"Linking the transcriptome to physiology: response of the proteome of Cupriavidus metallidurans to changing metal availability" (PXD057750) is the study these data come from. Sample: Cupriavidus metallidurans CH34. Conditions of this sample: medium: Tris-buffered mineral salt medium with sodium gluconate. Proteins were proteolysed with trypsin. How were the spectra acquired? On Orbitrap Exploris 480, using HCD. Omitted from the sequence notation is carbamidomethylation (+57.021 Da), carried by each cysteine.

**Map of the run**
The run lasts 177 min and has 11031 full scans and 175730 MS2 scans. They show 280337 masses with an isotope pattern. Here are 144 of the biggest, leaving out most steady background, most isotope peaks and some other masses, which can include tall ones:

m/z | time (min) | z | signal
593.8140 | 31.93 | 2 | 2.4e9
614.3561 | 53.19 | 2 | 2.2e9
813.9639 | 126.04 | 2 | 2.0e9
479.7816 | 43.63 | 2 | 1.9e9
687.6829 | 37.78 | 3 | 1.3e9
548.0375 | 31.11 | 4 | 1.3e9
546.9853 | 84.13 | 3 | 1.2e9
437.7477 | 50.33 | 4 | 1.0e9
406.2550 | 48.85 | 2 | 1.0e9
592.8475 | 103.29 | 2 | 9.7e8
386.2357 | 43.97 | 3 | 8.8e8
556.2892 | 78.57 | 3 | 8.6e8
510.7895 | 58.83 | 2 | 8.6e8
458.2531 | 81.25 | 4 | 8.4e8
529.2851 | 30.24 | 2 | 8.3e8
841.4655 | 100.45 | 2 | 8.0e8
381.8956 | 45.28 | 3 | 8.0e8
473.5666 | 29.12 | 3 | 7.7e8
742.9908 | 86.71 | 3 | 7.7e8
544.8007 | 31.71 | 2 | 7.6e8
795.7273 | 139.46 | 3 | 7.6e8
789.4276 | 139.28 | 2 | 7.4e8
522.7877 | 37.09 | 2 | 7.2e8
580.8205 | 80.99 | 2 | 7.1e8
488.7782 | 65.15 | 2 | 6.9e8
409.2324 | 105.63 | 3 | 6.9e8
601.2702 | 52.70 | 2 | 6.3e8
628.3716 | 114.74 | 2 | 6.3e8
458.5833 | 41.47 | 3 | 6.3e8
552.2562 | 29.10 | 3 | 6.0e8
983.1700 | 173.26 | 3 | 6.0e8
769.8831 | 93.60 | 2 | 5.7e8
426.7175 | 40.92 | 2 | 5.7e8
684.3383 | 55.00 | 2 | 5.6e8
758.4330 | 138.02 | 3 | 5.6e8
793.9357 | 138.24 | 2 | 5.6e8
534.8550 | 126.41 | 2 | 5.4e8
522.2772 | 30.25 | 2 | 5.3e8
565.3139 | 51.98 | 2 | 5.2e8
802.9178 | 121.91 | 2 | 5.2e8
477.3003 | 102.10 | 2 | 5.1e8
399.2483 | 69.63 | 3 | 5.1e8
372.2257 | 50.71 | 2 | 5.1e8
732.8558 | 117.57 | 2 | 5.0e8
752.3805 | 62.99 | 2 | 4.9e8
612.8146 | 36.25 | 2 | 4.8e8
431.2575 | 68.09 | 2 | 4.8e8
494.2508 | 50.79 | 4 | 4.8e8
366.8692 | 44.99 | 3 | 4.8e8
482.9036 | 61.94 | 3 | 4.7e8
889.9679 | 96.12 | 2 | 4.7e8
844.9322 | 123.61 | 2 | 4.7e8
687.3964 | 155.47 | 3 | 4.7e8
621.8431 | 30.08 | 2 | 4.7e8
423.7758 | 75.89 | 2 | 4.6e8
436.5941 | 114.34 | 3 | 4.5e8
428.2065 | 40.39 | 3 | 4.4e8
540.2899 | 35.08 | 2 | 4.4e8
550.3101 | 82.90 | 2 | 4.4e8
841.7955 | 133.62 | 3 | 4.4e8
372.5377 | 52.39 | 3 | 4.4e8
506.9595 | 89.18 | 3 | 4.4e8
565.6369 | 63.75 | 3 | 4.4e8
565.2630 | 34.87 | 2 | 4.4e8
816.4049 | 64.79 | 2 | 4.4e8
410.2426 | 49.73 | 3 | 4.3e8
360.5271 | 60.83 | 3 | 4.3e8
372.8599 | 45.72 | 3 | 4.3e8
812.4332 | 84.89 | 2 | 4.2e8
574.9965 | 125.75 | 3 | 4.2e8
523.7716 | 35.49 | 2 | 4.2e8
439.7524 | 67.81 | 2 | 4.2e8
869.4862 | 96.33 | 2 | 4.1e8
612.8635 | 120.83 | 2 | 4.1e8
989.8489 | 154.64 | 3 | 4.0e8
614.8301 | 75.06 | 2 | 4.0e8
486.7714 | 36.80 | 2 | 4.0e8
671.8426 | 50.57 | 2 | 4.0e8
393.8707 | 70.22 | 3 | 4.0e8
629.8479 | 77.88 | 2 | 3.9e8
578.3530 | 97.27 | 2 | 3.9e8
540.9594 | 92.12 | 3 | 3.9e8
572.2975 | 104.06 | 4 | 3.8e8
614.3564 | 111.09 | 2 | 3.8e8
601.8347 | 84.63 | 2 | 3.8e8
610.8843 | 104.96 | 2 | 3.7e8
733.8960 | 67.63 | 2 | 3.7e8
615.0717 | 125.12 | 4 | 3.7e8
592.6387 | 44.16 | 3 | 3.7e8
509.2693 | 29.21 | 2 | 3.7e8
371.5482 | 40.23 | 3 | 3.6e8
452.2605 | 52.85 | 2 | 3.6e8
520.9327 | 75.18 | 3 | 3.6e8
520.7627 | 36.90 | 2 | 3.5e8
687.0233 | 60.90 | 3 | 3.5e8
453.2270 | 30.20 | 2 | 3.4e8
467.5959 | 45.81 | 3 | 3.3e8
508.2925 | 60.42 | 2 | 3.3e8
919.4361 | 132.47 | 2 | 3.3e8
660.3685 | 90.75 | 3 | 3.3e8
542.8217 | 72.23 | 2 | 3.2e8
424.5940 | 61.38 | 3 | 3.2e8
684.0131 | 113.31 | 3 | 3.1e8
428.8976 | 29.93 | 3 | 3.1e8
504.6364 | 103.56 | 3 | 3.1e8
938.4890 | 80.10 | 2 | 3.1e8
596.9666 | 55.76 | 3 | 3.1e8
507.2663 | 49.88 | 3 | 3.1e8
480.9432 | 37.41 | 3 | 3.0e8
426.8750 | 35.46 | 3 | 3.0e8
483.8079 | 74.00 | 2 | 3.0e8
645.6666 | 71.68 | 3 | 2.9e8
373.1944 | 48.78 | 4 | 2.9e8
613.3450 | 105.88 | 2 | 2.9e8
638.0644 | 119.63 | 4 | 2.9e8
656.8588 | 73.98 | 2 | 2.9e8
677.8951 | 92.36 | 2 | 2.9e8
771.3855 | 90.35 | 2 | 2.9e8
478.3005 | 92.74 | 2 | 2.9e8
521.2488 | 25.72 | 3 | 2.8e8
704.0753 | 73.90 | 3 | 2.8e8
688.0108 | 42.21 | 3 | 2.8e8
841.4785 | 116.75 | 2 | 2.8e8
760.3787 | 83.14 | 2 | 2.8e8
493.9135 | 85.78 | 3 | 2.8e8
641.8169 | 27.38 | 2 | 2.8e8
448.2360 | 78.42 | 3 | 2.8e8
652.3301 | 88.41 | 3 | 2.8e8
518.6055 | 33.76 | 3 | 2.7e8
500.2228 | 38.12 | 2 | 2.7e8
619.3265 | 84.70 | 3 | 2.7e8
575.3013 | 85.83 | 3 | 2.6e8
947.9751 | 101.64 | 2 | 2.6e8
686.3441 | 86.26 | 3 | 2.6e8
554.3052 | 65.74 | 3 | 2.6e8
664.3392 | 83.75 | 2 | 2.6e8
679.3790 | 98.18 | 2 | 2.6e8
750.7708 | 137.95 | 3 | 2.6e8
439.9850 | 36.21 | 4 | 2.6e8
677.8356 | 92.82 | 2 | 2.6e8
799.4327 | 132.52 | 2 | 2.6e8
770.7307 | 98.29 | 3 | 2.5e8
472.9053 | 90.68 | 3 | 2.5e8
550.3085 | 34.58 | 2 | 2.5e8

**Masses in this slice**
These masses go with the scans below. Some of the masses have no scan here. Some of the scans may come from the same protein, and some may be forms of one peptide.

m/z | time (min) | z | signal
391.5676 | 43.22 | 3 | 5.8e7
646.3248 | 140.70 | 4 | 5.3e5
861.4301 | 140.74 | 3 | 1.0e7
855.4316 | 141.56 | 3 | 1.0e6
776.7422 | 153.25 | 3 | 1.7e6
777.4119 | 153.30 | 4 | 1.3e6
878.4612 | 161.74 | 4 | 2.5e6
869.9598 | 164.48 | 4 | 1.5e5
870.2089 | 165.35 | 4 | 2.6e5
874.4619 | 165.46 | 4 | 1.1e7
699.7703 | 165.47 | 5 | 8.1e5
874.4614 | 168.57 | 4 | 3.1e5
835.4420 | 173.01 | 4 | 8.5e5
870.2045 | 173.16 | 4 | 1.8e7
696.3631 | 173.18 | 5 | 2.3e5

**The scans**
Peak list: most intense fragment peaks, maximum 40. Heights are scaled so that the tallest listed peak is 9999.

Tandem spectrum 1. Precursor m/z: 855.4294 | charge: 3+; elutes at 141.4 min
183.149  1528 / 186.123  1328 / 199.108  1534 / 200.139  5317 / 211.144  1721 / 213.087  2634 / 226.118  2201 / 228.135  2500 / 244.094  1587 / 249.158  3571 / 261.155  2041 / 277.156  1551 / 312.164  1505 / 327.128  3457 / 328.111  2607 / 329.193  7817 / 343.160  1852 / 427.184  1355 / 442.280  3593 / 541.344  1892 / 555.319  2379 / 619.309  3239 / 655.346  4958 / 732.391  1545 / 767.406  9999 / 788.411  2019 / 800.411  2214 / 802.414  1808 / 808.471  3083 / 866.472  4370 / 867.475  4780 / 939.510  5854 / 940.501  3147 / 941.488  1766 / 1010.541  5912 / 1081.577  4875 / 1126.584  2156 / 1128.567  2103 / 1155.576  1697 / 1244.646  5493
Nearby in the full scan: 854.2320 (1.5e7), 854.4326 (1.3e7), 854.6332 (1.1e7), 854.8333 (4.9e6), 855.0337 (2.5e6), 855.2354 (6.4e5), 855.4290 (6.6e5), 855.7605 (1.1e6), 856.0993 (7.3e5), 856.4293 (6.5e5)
Assignments:
329.19	y3 +PGR
442.28	y4 +L
541.34	y5 +V
808.47	y8 +N(-nh3)GL
939.51	y9 +M
1010.54	y10 +A
1081.58	y11 +A
1244.65	y12 +Y
277.16	b2 +YI
619.31	b5 +DQV
732.39	b6 +I
312.16	y3-NH3
249.16	a2
228.14	IGG internal
343.16	DQV internal
Best candidate: YIDQVIGGTNCVYAAMN(-nh3)GLVLPGR (confidence 40%)
Source protein: Fused malic enzyme oxidoreductase phosphotransacetylase (maeB1, Q1LIV8), if the peptide is right

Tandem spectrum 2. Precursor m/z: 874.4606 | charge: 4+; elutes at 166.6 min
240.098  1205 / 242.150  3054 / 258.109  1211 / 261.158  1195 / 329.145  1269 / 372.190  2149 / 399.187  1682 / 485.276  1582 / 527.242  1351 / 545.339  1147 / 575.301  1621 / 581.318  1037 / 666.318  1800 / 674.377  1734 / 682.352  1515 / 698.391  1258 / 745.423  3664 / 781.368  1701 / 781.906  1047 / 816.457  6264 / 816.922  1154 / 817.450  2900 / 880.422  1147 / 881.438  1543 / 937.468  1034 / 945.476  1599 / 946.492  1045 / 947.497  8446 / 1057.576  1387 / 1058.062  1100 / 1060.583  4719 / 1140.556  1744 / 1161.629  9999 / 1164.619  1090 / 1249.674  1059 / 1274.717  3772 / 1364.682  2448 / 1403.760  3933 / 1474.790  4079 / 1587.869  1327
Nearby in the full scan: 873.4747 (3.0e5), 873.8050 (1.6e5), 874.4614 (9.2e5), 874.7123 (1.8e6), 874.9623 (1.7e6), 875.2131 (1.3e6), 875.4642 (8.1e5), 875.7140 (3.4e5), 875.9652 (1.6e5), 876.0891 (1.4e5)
Assignments:
545.34	y4
674.38	y5 +E
745.42	y6 +A
816.46	y7 +A
947.50	y8 +M
1060.58	y9 +I
1161.63	y10 +T
581.32	y10++
1274.72	y11 +I
1403.76	y12 +E
1474.79	y13 +A
1587.87	y14 +L
1057.58	y19++
1164.62	y21++ +VD
242.15	b2 +QI
817.45	b7
372.19	b3-NH3
485.28	b4-NH3
698.39	b6-H2O
937.47	b8-NH3
575.30	b10-H2O++
1249.67	b11-NH3
1364.68	b12-NH3
682.35	b12-H2O++
781.91	b14-NH3++
816.92	b15-H2O++
881.44	b16-H2O++
945.48	b17-H2O++
240.10	EQ-H2O internal
258.11	EQ internal
261.16	IF internal
329.15	NVD internal
399.19	PTAE internal
527.24	PTAEQ internal
Best candidate: QIFLVDTHVNVDPTAEQLAEITIMAAEELKR (confidence 99%)
Source protein: Fused malic enzyme oxidoreductase phosphotransacetylase (maeB1, Q1LIV8)

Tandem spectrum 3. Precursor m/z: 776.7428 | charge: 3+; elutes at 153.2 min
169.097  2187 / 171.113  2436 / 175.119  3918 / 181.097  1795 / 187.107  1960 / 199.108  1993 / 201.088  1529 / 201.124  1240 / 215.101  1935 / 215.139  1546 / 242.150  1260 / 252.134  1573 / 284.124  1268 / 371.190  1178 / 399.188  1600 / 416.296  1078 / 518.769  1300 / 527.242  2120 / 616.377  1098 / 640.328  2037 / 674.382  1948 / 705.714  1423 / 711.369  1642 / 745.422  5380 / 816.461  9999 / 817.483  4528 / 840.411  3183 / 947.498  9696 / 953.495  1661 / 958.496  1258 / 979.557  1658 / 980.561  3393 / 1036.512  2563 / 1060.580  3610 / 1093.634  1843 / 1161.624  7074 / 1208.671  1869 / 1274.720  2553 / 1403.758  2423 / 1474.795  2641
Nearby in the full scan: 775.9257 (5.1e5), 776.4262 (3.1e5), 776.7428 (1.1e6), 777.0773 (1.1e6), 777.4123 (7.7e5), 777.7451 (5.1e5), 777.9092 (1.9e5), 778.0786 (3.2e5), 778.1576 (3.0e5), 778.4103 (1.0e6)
Relative to scan 2, this peptide measures about 1166.61 Da lighter. Recurring here: scan 2's y6, y7, y8, y9, y10, y11, y12 and y13.
Assignments:
175.12	y1 +R
416.30	y3 +LK
674.38	y5 +EE
745.42	y6 +A
816.46	y7 +A
947.50	y8 +M
1060.58	y9 +I
1161.62	y10 +T
1274.72	y11 +I
1403.76	y12 +E
1474.80	y13 +A
958.50	y17++
215.10	b2 +VD
1036.51	b10-H2O
187.11	a2
171.11	PT-CO internal
181.10	PT-H2O internal
199.11	PT internal
201.09	AE internal
215.14	IT internal
242.15	QL internal
371.19	EQL internal
399.19	PTAE internal
527.24	PTAEQ internal
640.33	PTAEQL internal
Best candidate: VDPTAEQLAEITIMAAEELKR (confidence 99%)
Source protein: Fused malic enzyme oxidoreductase phosphotransacetylase (maeB1, Q1LIV8)

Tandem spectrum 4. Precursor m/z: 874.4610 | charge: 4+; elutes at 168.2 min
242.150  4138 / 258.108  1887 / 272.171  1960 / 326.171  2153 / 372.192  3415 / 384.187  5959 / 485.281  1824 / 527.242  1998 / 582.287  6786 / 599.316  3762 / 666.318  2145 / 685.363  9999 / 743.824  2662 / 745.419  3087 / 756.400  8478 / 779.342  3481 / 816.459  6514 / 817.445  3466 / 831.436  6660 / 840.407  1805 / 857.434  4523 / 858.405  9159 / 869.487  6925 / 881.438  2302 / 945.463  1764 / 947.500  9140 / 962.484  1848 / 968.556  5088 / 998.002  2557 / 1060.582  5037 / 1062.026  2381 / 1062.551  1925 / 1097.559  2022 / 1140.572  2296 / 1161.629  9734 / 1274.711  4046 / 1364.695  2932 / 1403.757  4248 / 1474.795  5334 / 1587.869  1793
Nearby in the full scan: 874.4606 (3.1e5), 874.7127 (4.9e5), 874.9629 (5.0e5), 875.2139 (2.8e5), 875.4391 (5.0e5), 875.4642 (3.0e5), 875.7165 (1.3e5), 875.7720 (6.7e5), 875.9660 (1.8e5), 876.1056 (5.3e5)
The same precursor as scan 2, but 2 min later. The peaks in common include scan 2's y7, y8, y9, y10, y11, y12, y13 and y14.
Assignments:
745.42	y6
816.46	y7 +A
947.50	y8 +M
1060.58	y9 +I
1161.63	y10 +T
1274.71	y11 +I
1403.76	y12 +E
1474.80	y13 +A
1587.87	y14 +L
242.15	b2 +QI
817.45	b7
372.19	b3-NH3
1364.70	b12-NH3
881.44	b16-H2O++
258.11	EQ internal
527.24	PTAEQ internal
Best candidate: QIFLVDTHVNVDPTAEQLAEITIMAAEELKR (confidence 90%)
Source protein: Fused malic enzyme oxidoreductase phosphotransacetylase (maeB1, Q1LIV8)

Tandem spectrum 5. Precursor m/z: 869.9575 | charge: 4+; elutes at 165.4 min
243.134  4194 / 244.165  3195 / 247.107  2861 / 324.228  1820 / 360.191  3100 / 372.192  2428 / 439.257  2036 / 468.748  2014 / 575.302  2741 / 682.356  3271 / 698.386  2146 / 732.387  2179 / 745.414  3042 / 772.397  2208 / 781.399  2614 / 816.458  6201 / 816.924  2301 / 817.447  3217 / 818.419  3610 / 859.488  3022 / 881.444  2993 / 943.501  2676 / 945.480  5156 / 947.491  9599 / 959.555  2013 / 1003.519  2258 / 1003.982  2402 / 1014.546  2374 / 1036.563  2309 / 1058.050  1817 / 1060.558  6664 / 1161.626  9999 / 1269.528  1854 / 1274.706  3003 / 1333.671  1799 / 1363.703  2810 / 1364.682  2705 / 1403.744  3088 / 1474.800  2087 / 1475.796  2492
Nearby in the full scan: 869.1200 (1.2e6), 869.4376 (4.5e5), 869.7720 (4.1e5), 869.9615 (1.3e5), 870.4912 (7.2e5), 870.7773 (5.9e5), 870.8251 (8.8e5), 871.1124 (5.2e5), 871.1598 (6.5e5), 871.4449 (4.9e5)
Assignments:
745.41	y6
816.46	y7 +A
947.49	y8 +M
1161.63	y10 +TI
1274.71	y11 +I
1403.74	y12 +E
1474.80	y13 +A
468.75	b8++
575.30	b10++ +VN
1363.70	b12 +VD
682.36	b12++
781.40	b14++ +PT
816.92	b15++ +A
881.44	b16++ +E
945.48	b17++ +Q
372.19	b3-NH3
698.39	b6-H2O
772.40	b14-H2O++
243.13	EI internal
1475.80	y13 13C
Best candidate: QIFLVDT(-h2o)HVNVDPTAEQLAEITIMAAEELKR (confidence 45%); QIFLVD(-h2o)THVNVDPTAEQLAEITIMAAEELKR (confidence 30%); QIFLVDTHVNVD(-h2o)PTAEQLAEITIMAAEELKR (confidence 5%)
Source protein: Fused malic enzyme oxidoreductase phosphotransacetylase (maeB1, Q1LIV8), if the peptide is right

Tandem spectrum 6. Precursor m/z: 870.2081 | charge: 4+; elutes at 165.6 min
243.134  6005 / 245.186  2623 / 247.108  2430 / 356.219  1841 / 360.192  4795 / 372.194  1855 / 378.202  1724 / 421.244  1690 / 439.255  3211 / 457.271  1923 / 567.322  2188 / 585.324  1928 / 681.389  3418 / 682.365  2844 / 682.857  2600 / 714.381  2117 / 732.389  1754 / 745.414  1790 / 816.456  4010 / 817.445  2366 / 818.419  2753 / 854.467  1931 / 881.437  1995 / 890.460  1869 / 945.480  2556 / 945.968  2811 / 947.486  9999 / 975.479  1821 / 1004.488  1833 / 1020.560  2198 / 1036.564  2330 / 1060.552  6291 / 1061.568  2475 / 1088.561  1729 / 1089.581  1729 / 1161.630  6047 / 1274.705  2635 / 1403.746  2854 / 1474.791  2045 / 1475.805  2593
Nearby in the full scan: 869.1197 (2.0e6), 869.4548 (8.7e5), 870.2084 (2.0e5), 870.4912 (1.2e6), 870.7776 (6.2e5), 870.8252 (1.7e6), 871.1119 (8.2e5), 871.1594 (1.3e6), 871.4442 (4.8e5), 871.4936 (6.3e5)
Relative to scan 2, the neutral mass is about 17.01 Da lighter. Shared peaks include scan 2's y6, y7, y8, y10, y11, y12 and y13.
Assignments:
745.41	y6
816.46	y7 +A
947.49	y8 +M
1161.63	y10 +TI
1274.71	y11 +I
1403.75	y12 +E
1474.79	y13 +A
372.19	b3 +(pyro)-QIF
1036.56	b9
682.86	b12++ +NVD
945.97	b17++
567.32	b5-NH3
1475.81	y13 13C
Best candidate: (pyro)-QIFLVDTHVNVDPTAEQLAEITIMAAEELKR (confidence 90%)
Source protein: Fused malic enzyme oxidoreductase phosphotransacetylase (maeB1, Q1LIV8)

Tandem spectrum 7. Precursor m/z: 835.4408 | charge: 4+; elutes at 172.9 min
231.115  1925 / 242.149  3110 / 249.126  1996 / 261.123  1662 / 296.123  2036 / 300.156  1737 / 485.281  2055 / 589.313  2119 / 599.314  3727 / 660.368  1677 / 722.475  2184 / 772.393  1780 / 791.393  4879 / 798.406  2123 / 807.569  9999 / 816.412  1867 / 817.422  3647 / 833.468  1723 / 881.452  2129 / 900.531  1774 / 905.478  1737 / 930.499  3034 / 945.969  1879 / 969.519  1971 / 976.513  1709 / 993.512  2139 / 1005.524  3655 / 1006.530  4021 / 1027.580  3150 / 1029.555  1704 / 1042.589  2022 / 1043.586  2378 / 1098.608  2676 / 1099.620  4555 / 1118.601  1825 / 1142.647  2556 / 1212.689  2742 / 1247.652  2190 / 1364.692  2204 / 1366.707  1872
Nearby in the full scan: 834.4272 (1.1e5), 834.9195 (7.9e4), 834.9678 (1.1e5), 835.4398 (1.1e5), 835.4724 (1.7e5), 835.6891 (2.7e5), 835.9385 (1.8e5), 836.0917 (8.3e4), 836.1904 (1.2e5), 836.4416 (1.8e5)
Assignments:
589.31	y5
791.39	y7 +MA
1005.52	y9 +TI
1118.60	y10 +I
1247.65	y11 +E
242.15	b2 +QI
945.97	b17-NH3++
1366.71	b25-H2O++
1006.53	y9 13C
Best candidate: QIFLVDTHVNVDPTAEQLAEITIMAAEELK (confidence 60%)
Source protein: Fused malic enzyme oxidoreductase phosphotransacetylase (maeB1, Q1LIV8), if the peptide is right

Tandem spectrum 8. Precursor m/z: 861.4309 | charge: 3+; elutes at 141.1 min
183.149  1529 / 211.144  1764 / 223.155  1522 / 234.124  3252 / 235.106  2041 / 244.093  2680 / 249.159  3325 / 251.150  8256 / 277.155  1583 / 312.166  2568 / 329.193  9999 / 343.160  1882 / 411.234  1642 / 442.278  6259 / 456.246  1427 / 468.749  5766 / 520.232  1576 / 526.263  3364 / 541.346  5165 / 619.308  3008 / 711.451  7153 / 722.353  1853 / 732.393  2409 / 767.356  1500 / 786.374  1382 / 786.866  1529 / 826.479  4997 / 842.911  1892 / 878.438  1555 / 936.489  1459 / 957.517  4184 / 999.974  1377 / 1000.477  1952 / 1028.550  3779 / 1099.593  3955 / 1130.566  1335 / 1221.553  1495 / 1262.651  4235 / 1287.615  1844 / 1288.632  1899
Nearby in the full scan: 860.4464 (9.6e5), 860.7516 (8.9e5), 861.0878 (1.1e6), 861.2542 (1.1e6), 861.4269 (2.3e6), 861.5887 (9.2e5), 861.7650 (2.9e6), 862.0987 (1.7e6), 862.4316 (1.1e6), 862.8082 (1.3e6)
Assignments:
329.19	y3 +PGR
442.28	y4 +L
541.35	y5 +V
711.45	y7 +GL
826.48	y8 +N(deam)
957.52	y9 +M
1028.55	y10 +A
1099.59	y11 +A
1262.65	y12 +Y
277.16	b2 +YI
619.31	b5 +DQV
732.39	b6 +I
1221.55	b11
312.17	y3-NH3
249.16	a2
183.15	LP-CO internal
211.14	LP internal
235.11	YA internal
244.09	DQ internal
343.16	DQV internal
456.25	IDQV internal
Best candidate: YIDQVIGGTNCVYAAMN(deam)GLVLPGR (confidence 99%)
Source protein: Fused malic enzyme oxidoreductase phosphotransacetylase (maeB1, Q1LIV8)

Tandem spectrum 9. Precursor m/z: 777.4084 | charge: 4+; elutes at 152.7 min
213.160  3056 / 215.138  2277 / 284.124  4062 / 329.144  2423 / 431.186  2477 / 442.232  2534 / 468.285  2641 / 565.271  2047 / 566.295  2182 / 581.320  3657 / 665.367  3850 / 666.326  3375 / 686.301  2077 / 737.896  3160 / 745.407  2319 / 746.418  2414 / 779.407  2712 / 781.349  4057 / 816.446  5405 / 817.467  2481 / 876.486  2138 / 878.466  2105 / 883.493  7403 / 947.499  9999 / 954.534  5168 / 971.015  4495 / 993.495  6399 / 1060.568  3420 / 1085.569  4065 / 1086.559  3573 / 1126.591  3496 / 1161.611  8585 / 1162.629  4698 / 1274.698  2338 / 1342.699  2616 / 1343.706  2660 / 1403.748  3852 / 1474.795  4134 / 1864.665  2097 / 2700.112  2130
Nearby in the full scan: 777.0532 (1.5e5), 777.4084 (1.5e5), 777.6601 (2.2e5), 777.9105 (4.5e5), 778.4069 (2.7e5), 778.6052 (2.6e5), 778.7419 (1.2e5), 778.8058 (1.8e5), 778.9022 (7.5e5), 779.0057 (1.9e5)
Compared with scan 2, this peptide measures about 388.21 Da lighter. Recurring here: scan 2's y7, y8, y9, y10, y10++, y11, y12 and y13.
Assignments:
745.41	y6
816.45	y7 +A
947.50	y8 +M
1060.57	y9 +I
1161.61	y10 +T
581.32	y10++
1274.70	y11 +I
1403.75	y12 +E
1474.80	y13 +A
737.90	y13++
213.16	b2 +LV
566.30	b5 +DTH
665.37	b6 +V
779.41	b7 +N
878.47	b8 +V
993.50	b9 +D
215.14	IT internal
329.14	NVD internal
Best candidate: LVDTHVNVDPTAEQLAEITIMAAEELKR (confidence 99%)
Source protein: Fused malic enzyme oxidoreductase phosphotransacetylase (maeB1, Q1LIV8)

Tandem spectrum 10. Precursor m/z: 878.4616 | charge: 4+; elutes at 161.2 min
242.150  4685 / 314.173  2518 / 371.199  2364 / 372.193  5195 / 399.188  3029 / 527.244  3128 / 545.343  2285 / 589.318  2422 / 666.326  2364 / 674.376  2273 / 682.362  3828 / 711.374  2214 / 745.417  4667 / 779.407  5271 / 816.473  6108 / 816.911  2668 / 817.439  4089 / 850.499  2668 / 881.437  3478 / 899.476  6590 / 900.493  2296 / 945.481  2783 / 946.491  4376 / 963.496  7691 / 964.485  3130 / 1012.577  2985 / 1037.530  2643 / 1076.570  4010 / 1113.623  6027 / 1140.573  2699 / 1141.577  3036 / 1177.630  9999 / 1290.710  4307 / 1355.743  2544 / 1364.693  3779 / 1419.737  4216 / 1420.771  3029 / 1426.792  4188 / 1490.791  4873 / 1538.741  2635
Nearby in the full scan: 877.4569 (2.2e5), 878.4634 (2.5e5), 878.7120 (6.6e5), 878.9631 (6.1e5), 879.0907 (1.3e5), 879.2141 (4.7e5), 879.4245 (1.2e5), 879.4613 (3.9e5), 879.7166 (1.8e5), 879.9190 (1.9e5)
Compared with scan 4, the neutral mass is about 16.00 Da heavier. Shared peaks include that scan's b2, b7, y6 and y7. Moved by the same mass: that scan's y8 to 963.50, y9 to 1076.57, y10 to 1177.63, y11 to 1290.71, y12 to 1419.74.
Assignments:
545.34	y4
674.38	y5 +E
745.42	y6 +A
816.47	y7 +A
963.50	y8 +M(ox)
1076.57	y9 +I
1177.63	y10 +T
589.32	y10++
1290.71	y11 +I
1419.74	y12 +E
1490.79	y13 +A
242.15	b2 +QI
817.44	b7
945.48	y8-H2O
1012.58	y9-CH4SO
1113.62	y10-CH4SO
1426.79	y13-CH4SO
372.19	b3-NH3
1364.69	b12-NH3
682.36	b12-H2O++
816.91	b15-H2O++
881.44	b16-H2O++
1037.53	b19-H2O++
314.17	LAE internal
399.19	PTAE internal
527.24	PTAEQ internal
Best candidate: QIFLVDTHVNVDPTAEQLAEITIM(ox)AAEELKR (confidence 90%)
Source protein: Fused malic enzyme oxidoreductase phosphotransacetylase (maeB1, Q1LIV8)

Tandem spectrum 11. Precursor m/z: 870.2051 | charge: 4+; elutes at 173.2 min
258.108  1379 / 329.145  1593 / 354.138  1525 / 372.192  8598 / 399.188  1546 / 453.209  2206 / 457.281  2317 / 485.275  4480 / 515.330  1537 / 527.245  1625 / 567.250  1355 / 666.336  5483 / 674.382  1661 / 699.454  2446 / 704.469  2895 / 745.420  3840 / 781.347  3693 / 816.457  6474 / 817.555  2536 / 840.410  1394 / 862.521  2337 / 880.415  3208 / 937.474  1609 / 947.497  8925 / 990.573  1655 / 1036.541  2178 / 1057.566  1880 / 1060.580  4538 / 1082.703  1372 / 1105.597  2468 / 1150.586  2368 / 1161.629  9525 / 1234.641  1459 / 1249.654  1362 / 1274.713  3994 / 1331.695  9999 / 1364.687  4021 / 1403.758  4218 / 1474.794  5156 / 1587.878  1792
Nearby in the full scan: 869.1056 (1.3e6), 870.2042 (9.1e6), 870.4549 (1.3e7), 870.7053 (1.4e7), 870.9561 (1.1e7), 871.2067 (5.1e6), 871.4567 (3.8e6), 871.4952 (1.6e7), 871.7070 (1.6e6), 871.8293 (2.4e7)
Same precursor as scan 6, but 8 min later. Shared peaks include scan 6's b9, y6, y7, y8, y10, y11, y12 and y13.
Assignments:
674.38	y5
745.42	y6 +A
816.46	y7 +A
947.50	y8 +M
1060.58	y9 +I
1161.63	y10 +T
1274.71	y11 +I
1403.76	y12 +E
1474.79	y13 +A
1587.88	y14 +L
1057.57	y19++
372.19	b3 +(pyro)-QIF
485.28	b4 +L
937.47	b8
1036.54	b9 +V
1150.59	b10 +N
1249.65	b11 +V
1364.69	b12 +D
457.28	a4
258.11	EQ internal
329.15	NVD internal
354.14	DTH internal
399.19	PTAE internal
453.21	VDTH internal
527.25	PTAEQ internal
Best candidate: (pyro)-QIFLVDTHVNVDPTAEQLAEITIMAAEELKR (confidence 99%)
Source protein: Fused malic enzyme oxidoreductase phosphotransacetylase (maeB1, Q1LIV8)

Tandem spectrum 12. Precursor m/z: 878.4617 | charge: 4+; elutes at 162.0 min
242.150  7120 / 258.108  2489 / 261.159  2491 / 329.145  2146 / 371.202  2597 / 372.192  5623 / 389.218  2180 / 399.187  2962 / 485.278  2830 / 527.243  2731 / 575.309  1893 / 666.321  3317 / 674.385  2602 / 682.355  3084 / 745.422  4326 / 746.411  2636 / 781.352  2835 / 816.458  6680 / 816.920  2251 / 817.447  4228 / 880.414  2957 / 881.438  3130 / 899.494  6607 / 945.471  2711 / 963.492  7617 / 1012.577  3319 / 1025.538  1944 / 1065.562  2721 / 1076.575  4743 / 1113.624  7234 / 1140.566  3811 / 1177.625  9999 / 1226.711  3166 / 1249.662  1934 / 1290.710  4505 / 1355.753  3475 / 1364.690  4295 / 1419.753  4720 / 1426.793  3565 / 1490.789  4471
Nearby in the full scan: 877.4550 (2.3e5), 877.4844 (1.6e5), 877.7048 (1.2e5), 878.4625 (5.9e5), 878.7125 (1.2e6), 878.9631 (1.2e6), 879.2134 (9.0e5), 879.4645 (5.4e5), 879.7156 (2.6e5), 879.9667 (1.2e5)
The same precursor as scan 10. Recurring here: that scan's y6, y7, y8, y9, y10, y11, y12 and y13.
Assignments:
674.39	y5
745.42	y6 +A
816.46	y7 +A
963.49	y8 +M(ox)
1076.58	y9 +I
1177.63	y10 +T
1290.71	y11 +I
1419.75	y12 +E
1490.79	y13 +A
1065.56	y19++
242.15	b2 +QI
389.22	b3 +F
817.45	b7
899.49	y8-CH4SO
1012.58	y9-CH4SO
1113.62	y10-CH4SO
1226.71	y11-CH4SO
1355.75	y12-CH4SO
1426.79	y13-CH4SO
372.19	b3-NH3
485.28	b4-NH3
575.31	b10-H2O++
1249.66	b11-NH3
1364.69	b12-NH3
682.36	b12-H2O++
816.92	b15-H2O++
881.44	b16-H2O++
258.11	EQ internal
261.16	IF internal
329.15	NVD internal
399.19	PTAE internal
527.24	PTAEQ internal
Best candidate: QIFLVDTHVNVDPTAEQLAEITIM(ox)AAEELKR (confidence 90%)
Source protein: Fused malic enzyme oxidoreductase phosphotransacetylase (maeB1, Q1LIV8)

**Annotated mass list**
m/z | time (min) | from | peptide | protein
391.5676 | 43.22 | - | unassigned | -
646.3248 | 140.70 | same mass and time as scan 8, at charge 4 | YIDQVIGGTNCVYAAMN(deam)GLVLPGR | maeB1
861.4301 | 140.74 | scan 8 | YIDQVIGGTNCVYAAMN(deam)GLVLPGR | maeB1
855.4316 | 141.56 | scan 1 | YIDQVIGGTNCVYAAMN(-nh3)GLVLPGR (only a guess) | maeB1, if the peptide is right
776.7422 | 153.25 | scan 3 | VDPTAEQLAEITIMAAEELKR | maeB1
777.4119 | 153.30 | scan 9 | LVDTHVNVDPTAEQLAEITIMAAEELKR | maeB1
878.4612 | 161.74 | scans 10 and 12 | QIFLVDTHVNVDPTAEQLAEITIM(ox)AAEELKR | maeB1
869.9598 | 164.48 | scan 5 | QIFLVDT(-h2o)HVNVDPTAEQLAEITIMAAEELKR (only a guess) | maeB1, if the peptide is right
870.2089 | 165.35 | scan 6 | (pyro)-QIFLVDTHVNVDPTAEQLAEITIMAAEELKR | maeB1
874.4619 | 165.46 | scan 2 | QIFLVDTHVNVDPTAEQLAEITIMAAEELKR | maeB1
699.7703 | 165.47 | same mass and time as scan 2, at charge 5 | QIFLVDTHVNVDPTAEQLAEITIMAAEELKR | maeB1
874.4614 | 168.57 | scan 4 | QIFLVDTHVNVDPTAEQLAEITIMAAEELKR | maeB1
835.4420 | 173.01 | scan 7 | QIFLVDTHVNVDPTAEQLAEITIMAAEELK (uncertain) | maeB1, if the peptide is right
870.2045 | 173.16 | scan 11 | (pyro)-QIFLVDTHVNVDPTAEQLAEITIMAAEELKR | maeB1
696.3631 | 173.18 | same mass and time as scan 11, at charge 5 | (pyro)-QIFLVDTHVNVDPTAEQLAEITIMAAEELKR | maeB1

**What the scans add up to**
- Scans 2, 3, 4, 6, 8, 9, 10, 11 and 12: 4 peptides of Fused malic enzyme oxidoreductase phosphotransacetylase (maeB1, Q1LIV8). These scans cover residues 671-725 of its 861 residues. Scans 1, 5 and 7 may belong here too.